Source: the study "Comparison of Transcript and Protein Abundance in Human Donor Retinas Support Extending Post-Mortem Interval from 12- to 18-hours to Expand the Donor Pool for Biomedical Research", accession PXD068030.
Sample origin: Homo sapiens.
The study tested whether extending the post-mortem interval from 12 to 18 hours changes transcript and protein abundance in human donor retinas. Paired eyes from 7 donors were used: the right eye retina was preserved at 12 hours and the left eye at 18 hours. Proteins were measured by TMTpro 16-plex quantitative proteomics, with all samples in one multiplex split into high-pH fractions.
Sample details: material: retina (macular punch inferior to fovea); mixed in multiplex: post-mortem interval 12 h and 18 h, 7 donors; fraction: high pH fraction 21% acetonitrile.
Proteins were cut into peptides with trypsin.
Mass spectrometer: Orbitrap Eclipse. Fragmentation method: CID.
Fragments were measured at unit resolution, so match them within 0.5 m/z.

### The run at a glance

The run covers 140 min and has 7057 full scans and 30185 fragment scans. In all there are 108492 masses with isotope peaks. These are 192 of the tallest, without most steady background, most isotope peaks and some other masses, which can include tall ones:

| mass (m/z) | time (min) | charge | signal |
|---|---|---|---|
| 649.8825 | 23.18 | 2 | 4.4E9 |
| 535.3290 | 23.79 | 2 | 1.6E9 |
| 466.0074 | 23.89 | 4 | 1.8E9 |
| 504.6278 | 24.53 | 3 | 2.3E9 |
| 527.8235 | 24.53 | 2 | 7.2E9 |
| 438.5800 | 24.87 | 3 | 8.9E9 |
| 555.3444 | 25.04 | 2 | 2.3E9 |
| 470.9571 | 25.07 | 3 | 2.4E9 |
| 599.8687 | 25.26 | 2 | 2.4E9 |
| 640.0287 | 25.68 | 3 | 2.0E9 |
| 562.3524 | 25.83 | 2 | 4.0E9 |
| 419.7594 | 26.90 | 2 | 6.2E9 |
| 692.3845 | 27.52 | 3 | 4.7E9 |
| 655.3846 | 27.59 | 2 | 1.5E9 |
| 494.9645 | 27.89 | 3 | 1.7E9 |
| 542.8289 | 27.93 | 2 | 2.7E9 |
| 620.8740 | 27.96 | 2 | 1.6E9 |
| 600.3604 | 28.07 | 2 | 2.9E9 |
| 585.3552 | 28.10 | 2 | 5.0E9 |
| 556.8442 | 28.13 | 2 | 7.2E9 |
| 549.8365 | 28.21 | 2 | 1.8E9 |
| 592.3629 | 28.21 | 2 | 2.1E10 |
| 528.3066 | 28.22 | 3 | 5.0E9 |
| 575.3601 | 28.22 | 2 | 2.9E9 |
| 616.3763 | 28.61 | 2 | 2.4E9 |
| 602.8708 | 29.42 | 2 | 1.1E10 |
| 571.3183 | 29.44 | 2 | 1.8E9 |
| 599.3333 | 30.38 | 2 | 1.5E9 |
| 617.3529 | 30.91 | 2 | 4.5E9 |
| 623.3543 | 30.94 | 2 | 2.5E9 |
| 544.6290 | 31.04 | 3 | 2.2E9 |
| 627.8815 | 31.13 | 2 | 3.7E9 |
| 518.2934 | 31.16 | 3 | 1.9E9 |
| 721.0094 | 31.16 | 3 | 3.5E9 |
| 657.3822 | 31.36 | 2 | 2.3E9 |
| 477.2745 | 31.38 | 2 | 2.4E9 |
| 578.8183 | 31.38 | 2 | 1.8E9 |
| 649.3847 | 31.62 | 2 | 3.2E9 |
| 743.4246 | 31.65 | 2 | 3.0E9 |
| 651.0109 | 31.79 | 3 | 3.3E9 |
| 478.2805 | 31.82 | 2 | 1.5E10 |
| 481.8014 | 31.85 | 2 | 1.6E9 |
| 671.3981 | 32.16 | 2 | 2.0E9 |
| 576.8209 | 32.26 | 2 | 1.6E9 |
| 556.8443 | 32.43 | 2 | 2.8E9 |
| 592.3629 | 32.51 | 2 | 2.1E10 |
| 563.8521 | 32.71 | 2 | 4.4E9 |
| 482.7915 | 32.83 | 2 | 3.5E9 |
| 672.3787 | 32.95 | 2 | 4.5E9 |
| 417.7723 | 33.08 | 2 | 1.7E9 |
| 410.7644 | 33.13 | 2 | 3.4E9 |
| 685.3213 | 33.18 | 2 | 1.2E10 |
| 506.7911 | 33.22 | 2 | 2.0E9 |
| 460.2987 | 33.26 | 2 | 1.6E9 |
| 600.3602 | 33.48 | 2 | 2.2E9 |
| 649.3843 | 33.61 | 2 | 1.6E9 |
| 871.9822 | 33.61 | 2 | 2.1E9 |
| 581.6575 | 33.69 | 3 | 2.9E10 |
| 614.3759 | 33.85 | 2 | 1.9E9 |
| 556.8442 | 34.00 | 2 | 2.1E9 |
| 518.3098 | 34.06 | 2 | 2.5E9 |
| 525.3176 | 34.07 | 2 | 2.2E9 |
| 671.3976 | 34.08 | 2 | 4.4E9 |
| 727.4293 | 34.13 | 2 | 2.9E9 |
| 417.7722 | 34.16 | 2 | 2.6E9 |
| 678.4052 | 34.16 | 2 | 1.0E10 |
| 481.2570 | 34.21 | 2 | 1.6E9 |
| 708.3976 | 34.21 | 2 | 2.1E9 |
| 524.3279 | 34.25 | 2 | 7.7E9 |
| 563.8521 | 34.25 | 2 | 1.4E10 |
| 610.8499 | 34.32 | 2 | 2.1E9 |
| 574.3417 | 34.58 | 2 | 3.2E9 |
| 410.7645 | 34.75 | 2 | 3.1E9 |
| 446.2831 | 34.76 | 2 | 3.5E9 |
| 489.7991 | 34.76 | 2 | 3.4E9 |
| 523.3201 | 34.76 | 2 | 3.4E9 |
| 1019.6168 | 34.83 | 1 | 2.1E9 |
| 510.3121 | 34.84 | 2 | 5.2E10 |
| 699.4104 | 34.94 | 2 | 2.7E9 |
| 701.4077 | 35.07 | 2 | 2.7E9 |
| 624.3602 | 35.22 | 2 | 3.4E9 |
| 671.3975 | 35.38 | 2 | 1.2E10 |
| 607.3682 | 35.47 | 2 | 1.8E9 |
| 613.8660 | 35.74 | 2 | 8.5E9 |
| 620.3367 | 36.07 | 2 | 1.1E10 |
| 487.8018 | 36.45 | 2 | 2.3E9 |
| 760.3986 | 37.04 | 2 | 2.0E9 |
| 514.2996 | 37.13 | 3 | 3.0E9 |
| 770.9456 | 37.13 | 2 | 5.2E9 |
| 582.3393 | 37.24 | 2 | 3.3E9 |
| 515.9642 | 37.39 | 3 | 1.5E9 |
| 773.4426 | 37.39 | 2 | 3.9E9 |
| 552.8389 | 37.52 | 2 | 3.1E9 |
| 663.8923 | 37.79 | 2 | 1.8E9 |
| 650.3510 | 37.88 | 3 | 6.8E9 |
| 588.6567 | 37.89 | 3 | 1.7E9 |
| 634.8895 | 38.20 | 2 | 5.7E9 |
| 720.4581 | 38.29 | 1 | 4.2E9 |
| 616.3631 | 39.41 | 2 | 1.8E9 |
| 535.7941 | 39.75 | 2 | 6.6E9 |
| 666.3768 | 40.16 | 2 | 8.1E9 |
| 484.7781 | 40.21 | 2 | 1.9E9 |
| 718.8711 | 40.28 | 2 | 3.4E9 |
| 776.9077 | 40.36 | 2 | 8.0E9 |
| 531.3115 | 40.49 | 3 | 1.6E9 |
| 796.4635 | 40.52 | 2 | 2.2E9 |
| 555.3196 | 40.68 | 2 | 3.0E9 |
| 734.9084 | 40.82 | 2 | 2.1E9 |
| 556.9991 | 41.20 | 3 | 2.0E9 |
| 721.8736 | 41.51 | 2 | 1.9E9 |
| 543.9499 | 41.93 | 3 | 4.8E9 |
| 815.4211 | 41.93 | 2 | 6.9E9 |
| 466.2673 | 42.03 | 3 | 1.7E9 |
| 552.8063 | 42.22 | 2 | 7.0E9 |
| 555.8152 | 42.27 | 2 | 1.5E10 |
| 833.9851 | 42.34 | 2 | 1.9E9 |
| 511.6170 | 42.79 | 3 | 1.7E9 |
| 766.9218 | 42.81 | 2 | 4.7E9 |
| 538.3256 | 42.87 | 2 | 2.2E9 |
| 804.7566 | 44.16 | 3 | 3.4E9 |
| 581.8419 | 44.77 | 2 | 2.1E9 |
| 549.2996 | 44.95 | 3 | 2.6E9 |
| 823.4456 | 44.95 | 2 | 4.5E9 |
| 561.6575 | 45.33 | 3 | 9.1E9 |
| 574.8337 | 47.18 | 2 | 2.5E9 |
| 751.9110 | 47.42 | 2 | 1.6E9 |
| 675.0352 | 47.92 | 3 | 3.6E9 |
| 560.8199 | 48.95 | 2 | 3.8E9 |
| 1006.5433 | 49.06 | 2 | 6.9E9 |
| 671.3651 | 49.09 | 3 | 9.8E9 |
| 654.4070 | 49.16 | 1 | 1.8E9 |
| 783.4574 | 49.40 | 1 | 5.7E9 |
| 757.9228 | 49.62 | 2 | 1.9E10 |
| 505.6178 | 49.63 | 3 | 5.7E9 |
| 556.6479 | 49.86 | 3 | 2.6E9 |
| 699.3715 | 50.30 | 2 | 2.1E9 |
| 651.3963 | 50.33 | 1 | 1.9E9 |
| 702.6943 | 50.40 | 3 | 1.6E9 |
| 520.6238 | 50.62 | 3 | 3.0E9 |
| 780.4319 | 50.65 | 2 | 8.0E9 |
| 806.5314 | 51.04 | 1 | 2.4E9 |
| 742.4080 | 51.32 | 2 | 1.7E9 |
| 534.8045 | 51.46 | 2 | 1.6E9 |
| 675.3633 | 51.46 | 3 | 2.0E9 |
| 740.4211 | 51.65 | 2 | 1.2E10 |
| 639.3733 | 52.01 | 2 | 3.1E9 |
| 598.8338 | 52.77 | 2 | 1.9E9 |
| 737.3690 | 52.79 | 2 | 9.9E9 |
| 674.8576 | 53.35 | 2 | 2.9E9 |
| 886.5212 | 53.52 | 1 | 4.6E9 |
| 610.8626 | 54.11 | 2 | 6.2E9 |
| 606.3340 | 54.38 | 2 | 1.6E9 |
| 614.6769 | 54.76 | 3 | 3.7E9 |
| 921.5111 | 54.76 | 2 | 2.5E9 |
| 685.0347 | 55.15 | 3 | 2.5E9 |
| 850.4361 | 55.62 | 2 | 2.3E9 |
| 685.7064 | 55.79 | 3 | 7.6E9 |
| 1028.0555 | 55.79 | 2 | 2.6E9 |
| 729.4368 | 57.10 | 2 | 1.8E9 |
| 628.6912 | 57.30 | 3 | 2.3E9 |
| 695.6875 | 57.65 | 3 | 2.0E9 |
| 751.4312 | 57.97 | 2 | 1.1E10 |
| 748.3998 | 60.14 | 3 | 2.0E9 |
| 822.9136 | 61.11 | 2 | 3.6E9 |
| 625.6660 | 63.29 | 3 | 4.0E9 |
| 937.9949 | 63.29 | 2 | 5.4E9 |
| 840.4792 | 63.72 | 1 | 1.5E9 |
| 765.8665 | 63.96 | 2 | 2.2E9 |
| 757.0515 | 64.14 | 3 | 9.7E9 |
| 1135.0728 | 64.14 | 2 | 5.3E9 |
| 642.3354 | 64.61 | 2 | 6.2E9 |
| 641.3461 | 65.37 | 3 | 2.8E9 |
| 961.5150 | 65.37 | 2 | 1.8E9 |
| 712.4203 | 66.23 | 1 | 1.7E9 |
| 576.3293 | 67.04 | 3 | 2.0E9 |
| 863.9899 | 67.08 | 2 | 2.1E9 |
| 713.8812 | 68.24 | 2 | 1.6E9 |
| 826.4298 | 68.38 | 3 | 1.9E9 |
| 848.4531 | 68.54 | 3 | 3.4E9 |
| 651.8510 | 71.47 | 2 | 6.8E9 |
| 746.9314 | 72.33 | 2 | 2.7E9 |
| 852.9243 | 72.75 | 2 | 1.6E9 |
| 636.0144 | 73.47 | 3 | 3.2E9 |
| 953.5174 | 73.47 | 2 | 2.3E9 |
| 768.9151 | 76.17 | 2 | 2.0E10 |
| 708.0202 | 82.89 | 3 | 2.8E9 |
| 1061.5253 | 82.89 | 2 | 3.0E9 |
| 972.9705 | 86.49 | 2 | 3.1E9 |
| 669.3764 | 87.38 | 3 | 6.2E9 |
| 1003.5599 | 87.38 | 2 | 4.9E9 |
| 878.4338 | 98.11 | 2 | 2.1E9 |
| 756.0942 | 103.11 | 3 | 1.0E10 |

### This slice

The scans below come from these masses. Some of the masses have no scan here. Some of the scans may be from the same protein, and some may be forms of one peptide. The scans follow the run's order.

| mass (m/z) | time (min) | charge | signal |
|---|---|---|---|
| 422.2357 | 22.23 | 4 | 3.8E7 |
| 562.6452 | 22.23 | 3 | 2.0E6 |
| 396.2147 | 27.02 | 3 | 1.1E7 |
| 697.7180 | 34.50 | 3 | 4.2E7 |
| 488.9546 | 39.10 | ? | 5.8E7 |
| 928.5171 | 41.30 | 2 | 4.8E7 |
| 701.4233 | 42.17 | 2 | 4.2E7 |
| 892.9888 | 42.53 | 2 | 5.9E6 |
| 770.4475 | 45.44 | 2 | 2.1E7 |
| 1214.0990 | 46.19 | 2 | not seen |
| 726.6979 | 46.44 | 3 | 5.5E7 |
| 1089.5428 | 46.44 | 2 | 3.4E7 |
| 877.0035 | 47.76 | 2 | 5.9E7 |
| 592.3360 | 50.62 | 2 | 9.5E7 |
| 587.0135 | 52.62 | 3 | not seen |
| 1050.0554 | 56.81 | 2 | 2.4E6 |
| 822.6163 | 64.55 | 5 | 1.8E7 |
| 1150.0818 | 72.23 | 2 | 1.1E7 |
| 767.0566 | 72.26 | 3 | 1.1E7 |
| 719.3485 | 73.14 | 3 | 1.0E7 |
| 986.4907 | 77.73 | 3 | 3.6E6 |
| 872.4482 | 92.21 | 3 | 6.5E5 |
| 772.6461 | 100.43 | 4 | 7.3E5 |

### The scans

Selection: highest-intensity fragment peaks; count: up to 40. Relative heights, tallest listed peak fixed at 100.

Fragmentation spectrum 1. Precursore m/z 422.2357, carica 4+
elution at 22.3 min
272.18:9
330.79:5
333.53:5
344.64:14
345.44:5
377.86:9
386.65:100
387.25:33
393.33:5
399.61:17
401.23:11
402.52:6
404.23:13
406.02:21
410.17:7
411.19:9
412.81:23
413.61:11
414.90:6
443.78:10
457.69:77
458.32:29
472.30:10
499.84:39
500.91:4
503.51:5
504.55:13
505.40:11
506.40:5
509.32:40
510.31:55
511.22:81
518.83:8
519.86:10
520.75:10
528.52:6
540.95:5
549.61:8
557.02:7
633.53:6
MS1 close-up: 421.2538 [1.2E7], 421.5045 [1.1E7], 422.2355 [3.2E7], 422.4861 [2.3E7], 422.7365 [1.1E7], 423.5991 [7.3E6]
First choice: [TMTpro]-VQRPEPSC[Carbamidomethyl]RPR
Estimated confidence: very strong
Labelled peaks: 386.65: y6++, 457.69: b5++, 499.84: y8++, 344.64: b3++, 404.23: b1, 272.18: y2, 411.19: y3-NH3, 410.17: y3-H2O, 393.33: b4++

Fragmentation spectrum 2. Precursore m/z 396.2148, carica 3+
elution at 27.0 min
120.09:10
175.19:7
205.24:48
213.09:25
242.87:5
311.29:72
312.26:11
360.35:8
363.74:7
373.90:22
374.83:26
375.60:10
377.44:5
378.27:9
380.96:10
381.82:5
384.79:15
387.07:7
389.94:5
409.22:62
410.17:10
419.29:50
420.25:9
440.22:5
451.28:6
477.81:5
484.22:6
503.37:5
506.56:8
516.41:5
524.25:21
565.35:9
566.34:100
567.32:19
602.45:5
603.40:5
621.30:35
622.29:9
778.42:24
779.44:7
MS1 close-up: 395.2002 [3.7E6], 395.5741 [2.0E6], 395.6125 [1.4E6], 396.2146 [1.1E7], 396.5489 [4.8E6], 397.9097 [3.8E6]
First choice: [TMTpro]-NFPDPHR
Estimated confidence: very strong
Labelled peaks: 566.34: b2, 311.29: y5++, 409.22: y3, 419.29: b1, 205.24: y3++, 621.30: y5, 778.42: b4, 524.25: y4, 567.32: b2 isotope, 384.79: y6++, 120.09: immonium F, 380.96: b4-H2O++, 410.17: y3 isotope, 420.25: b1 isotope, 622.29: y5 isotope, 175.19: y1, 779.44: b4 isotope

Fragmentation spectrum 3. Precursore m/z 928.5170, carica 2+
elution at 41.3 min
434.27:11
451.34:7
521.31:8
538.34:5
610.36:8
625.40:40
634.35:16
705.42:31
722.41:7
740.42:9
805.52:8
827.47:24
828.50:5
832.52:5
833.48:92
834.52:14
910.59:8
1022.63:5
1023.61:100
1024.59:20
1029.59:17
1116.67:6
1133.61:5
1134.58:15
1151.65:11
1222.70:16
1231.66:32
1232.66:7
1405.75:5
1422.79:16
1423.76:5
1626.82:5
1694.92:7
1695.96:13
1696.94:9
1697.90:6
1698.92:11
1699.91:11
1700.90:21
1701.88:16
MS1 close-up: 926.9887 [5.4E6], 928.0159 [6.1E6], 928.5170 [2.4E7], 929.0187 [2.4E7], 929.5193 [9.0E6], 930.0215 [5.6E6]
First choice: [TMTpro]-ESLAQPVSDSSK[TMTpro]
Estimated confidence: very strong
Labelled peaks: 1023.61: y7, 833.48: b5, 625.40: y3, 1231.66: b9, 705.42: b4, 827.47: y5, 1024.59: y7 isotope, 1029.59: b7, 1422.79: y11, 634.35: b3, 1222.70: y9, 1134.58: y8-NH3, 834.52: b5 isotope, 1151.65: y8, 434.27: b1, 740.42: y4, 521.31: b2, 805.52: a5, 722.41: y4-H2O, 1232.66: b9 isotope, 451.34: y1, 1116.67: b8, 1133.61: y8-H2O, 828.50: y5 isotope, 1423.76: y11 isotope, 538.34: y2

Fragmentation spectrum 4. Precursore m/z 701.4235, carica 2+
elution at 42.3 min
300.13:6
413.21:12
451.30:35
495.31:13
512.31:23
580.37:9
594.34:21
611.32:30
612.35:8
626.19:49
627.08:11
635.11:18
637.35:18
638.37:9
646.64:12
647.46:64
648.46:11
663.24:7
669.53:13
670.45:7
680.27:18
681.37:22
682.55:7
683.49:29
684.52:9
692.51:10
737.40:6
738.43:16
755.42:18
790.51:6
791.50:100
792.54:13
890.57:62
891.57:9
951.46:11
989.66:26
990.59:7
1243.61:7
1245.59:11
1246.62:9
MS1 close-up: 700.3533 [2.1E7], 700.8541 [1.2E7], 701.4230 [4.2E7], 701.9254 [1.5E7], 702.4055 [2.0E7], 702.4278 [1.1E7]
First choice: NQGLVVSGPVK[TMTpro]
Estimated confidence: very strong
Labelled peaks: 791.50: y5, 647.46: y3, 890.57: y6, 451.30: y1, 611.32: b6, 989.66: y7, 512.31: b5, 681.37: b7-NH3, 594.34: b6-NH3, 755.42: b8, 738.43: b8-NH3, 792.54: y5 isotope, 495.31: b5-NH3 or y7++, 413.21: b4, 648.46: y3 isotope, 951.46: b10, 692.51: precursor-H2O++, 891.57: y6 isotope, 580.37: y9++, 612.35: b6 isotope, 990.59: y7 isotope, 682.55: b7-NH3 isotope, 300.13: b3, 737.40: b8-H2O

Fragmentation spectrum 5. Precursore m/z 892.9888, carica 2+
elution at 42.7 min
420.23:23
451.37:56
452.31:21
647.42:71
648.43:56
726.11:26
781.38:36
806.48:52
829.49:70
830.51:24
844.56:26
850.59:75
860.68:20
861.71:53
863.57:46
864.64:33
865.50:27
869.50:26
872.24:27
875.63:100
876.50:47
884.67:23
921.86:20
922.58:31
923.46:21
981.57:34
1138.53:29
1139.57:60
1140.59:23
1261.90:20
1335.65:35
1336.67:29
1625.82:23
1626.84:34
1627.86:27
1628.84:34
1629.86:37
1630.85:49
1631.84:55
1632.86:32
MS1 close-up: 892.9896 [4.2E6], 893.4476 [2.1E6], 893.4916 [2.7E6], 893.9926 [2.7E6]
First choice: [TMTpro]-N[Deamidated]QGSMVSEPVK[TMTpro]
Estimated confidence: very weak
Labelled peaks: 647.42: y3, 451.37: y1, 863.57: y5, 922.58: b6, 1138.53: b8, 420.23: b1, 923.46: b6 isotope, 452.31: y1 isotope

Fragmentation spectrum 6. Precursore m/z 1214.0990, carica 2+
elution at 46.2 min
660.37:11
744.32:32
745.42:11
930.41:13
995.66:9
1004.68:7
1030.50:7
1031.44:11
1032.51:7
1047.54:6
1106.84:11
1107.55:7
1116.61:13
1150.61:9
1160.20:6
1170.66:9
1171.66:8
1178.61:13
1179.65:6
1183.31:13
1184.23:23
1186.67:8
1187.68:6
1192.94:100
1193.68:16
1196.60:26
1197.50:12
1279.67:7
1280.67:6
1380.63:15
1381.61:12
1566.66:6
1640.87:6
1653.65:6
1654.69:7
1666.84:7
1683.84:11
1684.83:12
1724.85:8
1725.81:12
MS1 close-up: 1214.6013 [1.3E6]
First choice: [TMTpro]-GPSR[Deamidated]ASSVTTFTGEPNTC[Carbamidomethyl]PR
Estimated confidence: very weak
Labelled peaks: 744.32: y6, 1380.63: y12, 1178.61: y10, 930.41: y8, 1381.61: y12 isotope, 1684.83: b14 isotope, 1683.84: b14, 1031.44: y9, 745.42: y6 isotope, 1724.85: y16, 1032.51: y9 isotope, 1030.50: b8-NH3, 1666.84: b14-NH3, 1654.69: y15 isotope, 1279.67: y11, 1280.67: y11 isotope, 1179.65: y10 isotope, 1047.54: b8, 1653.65: y15, 1566.66: y14

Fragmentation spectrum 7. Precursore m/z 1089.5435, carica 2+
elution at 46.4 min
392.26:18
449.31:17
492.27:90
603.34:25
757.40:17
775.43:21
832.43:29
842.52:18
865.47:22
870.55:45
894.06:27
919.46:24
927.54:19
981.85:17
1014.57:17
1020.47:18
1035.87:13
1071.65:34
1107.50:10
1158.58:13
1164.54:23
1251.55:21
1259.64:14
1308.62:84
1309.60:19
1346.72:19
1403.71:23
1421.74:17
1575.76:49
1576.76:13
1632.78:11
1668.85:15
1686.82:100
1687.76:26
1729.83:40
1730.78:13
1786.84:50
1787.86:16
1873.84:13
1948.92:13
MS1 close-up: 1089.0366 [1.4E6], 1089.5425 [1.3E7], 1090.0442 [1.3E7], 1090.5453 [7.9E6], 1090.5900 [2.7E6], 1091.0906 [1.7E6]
First choice: [TMTpro]-SGPGPGLGSGSTSGPADSVMR
Estimated confidence: very strong
Labelled peaks: 1686.82: b17, 492.27: y4, 1308.62: y14, 1786.84: y20, 1575.76: y17, 870.55: b7, 1729.83: y19, 1071.65: b10, 832.43: y8, 894.06: y20++, 1687.76: b17 isotope, 603.34: b4, 919.46: y9, 1164.54: y12, 1403.71: b14, 865.47: y19++, 775.43: y7, 1251.55: y13, 1309.60: y14 isotope, 1346.72: b13, 927.54: b8, 842.52: a7, 1020.47: y10, 392.26: b1, 757.40: b6, 449.31: b2, 1014.57: b9, 1421.74: y15, 1787.86: y20 isotope, 1668.85: b17-H2O, 1259.64: b12, 1730.78: y19 isotope, 1576.76: y17 isotope, 1158.58: b11, 1632.78: y18, 1107.50: y11

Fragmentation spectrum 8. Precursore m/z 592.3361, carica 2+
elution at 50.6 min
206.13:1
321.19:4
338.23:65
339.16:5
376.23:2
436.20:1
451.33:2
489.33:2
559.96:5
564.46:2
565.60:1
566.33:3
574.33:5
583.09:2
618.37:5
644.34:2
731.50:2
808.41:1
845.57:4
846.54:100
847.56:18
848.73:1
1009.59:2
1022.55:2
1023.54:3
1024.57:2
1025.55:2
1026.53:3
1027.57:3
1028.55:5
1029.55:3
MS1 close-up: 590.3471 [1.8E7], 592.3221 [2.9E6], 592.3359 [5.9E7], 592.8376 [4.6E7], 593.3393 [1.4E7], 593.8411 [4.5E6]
First choice: [TMTpro]-ALELDYR
Estimated confidence: very strong
Labelled peaks: 846.54: b5, 338.23: y2, 847.56: b5 isotope, 618.37: b3, 321.19: y2-NH3, 566.33: y4, 731.50: b4, 1009.59: b6, 489.33: b2

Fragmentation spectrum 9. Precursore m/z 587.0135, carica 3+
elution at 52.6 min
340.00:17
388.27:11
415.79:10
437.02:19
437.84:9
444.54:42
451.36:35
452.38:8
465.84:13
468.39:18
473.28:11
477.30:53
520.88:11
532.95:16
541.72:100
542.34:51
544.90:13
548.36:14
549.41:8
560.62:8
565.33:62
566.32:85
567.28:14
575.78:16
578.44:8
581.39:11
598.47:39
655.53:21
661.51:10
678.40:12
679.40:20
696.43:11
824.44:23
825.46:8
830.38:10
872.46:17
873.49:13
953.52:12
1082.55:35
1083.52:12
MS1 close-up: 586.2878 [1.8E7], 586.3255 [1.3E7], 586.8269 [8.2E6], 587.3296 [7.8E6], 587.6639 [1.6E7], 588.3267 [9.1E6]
First choice: [TMTpro]-DQGPAVPEPLK[TMTpro]
Estimated confidence: strong
Labelled peaks: 444.54: y5++, 598.47: b9++, 451.36: y1, 437.02: b6++, 872.46: b6, 548.36: b2, 581.39: precursor-H2O+++, 661.51: y3, 452.38: y1 isotope

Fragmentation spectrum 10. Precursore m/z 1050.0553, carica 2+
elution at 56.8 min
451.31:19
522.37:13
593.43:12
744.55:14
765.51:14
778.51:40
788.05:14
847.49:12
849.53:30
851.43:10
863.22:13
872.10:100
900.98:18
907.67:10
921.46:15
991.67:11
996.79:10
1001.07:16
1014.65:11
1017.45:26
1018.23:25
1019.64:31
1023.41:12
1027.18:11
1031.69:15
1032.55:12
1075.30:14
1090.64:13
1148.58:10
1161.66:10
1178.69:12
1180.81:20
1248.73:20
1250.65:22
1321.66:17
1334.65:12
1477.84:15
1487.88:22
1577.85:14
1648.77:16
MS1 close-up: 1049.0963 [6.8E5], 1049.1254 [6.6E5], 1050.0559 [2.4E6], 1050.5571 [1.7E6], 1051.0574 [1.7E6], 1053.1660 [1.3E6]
First choice: none found

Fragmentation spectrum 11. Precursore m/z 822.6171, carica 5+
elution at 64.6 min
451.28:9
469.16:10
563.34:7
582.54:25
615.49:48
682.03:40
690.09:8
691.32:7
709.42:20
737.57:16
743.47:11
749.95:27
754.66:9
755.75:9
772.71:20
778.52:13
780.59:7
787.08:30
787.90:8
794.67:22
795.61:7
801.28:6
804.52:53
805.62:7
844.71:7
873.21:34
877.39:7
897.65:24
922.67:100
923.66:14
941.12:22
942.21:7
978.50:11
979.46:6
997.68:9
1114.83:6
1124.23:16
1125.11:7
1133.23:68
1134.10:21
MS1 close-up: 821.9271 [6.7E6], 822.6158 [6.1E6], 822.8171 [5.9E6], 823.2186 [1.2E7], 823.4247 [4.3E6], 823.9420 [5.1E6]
First choice: [TMTpro]-EAK[TMTpro]PGAAEPEVGVPSSLSPSSPSSSWTETDVEER with an M+1 precursor
Estimated confidence: strong
Labelled peaks: 922.67: b13++, 1133.23: y21++, 682.03: b8++, 873.21: b12++, 897.65: y16++, 941.12: y17++, 1124.23: y21-H2O++, 978.50: y8, 469.16: b3++, 997.68: y18++, 877.39: y7, 844.71: b11++, 979.46: y8 isotope, 1114.83: b17++

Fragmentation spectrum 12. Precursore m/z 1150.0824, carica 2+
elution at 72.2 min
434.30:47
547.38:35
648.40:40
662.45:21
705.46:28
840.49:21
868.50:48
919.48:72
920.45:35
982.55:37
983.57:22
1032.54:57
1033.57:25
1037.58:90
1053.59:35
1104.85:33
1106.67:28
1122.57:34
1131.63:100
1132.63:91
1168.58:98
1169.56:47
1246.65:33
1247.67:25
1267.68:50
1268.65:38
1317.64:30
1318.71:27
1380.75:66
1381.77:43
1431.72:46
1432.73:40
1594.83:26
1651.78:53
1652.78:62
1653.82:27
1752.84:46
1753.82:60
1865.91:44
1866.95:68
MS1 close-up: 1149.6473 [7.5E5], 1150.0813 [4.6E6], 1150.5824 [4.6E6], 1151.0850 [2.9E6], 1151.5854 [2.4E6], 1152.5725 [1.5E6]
First choice: [TMTpro]-ELTGYNADVIC[Carbamidomethyl]LQEVDR
Estimated confidence: very strong
Labelled peaks: 1131.63: y9, 1168.58: b8, 919.48: y7, 1380.75: b10, 1652.78: y14 isotope, 1753.82: y15 isotope, 1032.54: y8, 1651.78: y14, 1267.68: b9, 868.50: b5, 1169.56: b8 isotope, 434.30: b1, 1752.84: y15, 1431.72: y12, 1865.91: y16, 1381.77: b10 isotope, 1432.73: y12 isotope, 648.40: b3, 1268.65: b9 isotope, 982.55: b6, 1053.59: b7, 547.38: b2, 920.45: y7 isotope, 1246.65: y10, 1317.64: y11, 705.46: b4, 1318.71: y11 isotope, 1594.83: y13, 1033.57: y8 isotope, 1247.67: y10 isotope, 983.57: b6 isotope, 840.49: a5

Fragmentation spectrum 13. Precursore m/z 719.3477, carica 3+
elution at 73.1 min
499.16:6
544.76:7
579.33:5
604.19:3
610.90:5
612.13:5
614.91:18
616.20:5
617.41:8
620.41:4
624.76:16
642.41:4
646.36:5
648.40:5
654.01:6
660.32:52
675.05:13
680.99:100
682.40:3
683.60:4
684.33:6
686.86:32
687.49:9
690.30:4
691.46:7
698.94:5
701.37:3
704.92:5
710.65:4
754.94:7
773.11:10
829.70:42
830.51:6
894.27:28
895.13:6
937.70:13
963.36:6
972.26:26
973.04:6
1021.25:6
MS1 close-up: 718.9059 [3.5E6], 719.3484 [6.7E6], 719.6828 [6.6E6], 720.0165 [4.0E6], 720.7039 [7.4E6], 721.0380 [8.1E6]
First choice: [TMTpro]-VMIPTAPHTEYIESS[Phospho]P
Estimated confidence: strong
Also possible: [TMTpro]-VMIPTAPHTEYIES[Phospho]SP - very weak
Positional isomers that this scan does not fully resolve.
Labelled peaks (best match): 829.70: b12++, 686.86: precursor-H3PO4+++, 894.27: b13++, 972.26: b15-H3PO4++, 937.70: b14++, 773.11: b11++, 754.94: y13++, 691.46: b10++, 499.16: y4, 648.40: b3

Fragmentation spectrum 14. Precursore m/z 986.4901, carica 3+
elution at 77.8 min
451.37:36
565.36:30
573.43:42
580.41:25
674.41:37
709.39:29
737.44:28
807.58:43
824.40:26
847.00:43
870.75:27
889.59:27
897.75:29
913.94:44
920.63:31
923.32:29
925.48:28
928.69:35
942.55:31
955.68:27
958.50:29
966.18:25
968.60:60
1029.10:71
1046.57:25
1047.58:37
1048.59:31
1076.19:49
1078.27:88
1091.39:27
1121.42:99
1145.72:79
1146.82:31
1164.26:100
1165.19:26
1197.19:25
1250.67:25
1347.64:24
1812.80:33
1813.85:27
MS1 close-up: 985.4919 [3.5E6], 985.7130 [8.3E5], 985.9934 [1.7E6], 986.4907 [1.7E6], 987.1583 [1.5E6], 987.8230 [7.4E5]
First choice: [TMTpro]-YDEEYEDVSGSSFPQIEINK[TMTpro]
Estimated confidence: strong
Labelled peaks: 1145.72: y7, 1076.19: b16++, 807.58: y4, 573.43: y7++, 674.41: b8++, 451.37: y1, 1812.80: b13, 1146.82: y7 isotope, 920.63: y5, 565.36: y2, 737.44: b10-H2O++, 955.68: b14++, 1813.85: b13 isotope, 824.40: b12-H2O++ or b4-NH3, 1197.19: b18++, 1347.64: b8

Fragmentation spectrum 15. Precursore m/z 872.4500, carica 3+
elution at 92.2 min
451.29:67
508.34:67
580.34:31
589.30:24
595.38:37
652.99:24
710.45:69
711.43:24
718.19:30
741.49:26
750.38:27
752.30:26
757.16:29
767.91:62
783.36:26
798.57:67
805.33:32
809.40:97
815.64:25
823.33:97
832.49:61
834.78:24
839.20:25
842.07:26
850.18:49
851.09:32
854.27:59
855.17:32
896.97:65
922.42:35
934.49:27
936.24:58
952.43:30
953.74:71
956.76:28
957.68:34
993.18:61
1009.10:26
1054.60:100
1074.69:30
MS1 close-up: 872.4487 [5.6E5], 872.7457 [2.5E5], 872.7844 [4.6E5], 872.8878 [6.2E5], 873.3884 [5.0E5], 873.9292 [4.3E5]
First choice: [TMTpro]-VAGTGEGGLEEMVEELN[Deamidated]SGK[TMTpro]
Estimated confidence: strong
Labelled peaks: 1054.60: b18++, 823.33: y5 or b14-H2O++, 953.74: b16++, 710.45: y4, 508.34: y2, 451.29: y1, 896.97: b15++, 767.91: b13++, 832.49: b14++, 595.38: y3, 718.19: b12++, 952.43: y6, 934.49: y6-H2O, 842.07: y12++, 652.99: b11++, 711.43: y4 isotope

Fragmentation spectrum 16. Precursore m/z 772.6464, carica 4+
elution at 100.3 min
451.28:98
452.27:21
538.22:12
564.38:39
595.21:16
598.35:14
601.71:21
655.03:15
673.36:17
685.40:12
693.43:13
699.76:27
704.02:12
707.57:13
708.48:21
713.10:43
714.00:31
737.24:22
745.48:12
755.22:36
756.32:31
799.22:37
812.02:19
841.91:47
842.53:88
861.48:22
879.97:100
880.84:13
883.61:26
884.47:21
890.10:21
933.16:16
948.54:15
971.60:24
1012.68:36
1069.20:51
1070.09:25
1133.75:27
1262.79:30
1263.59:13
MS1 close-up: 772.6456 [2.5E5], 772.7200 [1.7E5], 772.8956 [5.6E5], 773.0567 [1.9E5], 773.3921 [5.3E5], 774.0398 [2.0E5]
First choice: [TMTpro]-FQQDDAHIFC[Carbamidomethyl]TVEQIEEEIK[TMTpro]
Estimated confidence: very strong
Labelled peaks: 451.28: y1, 1069.20: b15++, 841.91: y11++, 564.38: y2, 1012.68: b14++, 1262.79: b18++, 1133.75: b16++, 971.60: y13++, 708.48: b3, 948.54: b13++, 693.43: y3, 704.02: b9++

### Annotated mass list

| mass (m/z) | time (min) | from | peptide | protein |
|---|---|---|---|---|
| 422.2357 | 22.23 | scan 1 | [TMTpro]-VQRPEPSC[Carbamidomethyl]RPR | MAP6 |
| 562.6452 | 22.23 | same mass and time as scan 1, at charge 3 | [TMTpro]-VQRPEPSC[Carbamidomethyl]RPR | MAP6 |
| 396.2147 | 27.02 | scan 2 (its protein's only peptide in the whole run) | [TMTpro]-NFPDPHR | TDRD7 (rests on one peptide) |
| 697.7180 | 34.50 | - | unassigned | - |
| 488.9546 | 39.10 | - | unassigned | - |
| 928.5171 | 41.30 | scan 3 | [TMTpro]-ESLAQPVSDSSK[TMTpro] | MAP6 |
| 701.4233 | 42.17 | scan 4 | NQGLVVSGPVK[TMTpro] | MAP6 |
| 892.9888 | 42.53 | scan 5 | [TMTpro]-N[Deamidated]QGSMVSEPVK[TMTpro] (only a guess) | MAP6, if the peptide is right |
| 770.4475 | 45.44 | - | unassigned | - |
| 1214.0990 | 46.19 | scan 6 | [TMTpro]-GPSR[Deamidated]ASSVTTFTGEPNTC[Carbamidomethyl]PR (only a guess) | CRIP2, if the peptide is right |
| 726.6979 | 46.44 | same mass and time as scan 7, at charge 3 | [TMTpro]-SGPGPGLGSGSTSGPADSVMR | MAP6 |
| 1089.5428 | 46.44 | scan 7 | [TMTpro]-SGPGPGLGSGSTSGPADSVMR | MAP6 |
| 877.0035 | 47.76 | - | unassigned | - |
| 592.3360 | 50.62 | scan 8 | [TMTpro]-ALELDYR | PDE12 |
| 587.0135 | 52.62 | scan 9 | [TMTpro]-DQGPAVPEPLK[TMTpro] | MAP6 |
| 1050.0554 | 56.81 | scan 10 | unassigned | - |
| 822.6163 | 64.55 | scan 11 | [TMTpro]-EAK[TMTpro]PGAAEPEVGVPSSLSPSSPSSSWTETDVEER with an M+1 precursor | PDE12 |
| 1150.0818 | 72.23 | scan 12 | [TMTpro]-ELTGYNADVIC[Carbamidomethyl]LQEVDR | PDE12 |
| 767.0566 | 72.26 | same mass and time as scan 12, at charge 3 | [TMTpro]-ELTGYNADVIC[Carbamidomethyl]LQEVDR | PDE12 |
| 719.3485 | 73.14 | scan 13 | [TMTpro]-VMIPTAPHTEYIESS[Phospho]P (site uncertain) | MAP6 |
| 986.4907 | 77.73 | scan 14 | [TMTpro]-YDEEYEDVSGSSFPQIEINK[TMTpro] | DNAJC11 |
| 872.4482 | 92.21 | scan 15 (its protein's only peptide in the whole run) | [TMTpro]-VAGTGEGGLEEMVEELN[Deamidated]SGK[TMTpro] | DBNL (rests on one peptide) |
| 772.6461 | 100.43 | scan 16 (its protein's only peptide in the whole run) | [TMTpro]-FQQDDAHIFC[Carbamidomethyl]TVEQIEEEIK[TMTpro] | TARS3 (rests on one peptide) |

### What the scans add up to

- Scans 1, 3, 4, 7, 9 and 13: 6 peptides of Microtubule-associated protein 6 (MAP6, Q96JE9). These scans cover residues 102-122, 130-140, 439-450, 671-681, 770-780 and 798-813 of its 813 residues. Scan 5 may belong here too.
- Scans 8, 11 and 12: 3 peptides of 2',5'-phosphodiesterase 12 (PDE12, Q6L8Q7). These scans cover residues 200-233, 325-331 and 338-354 of its 609 residues.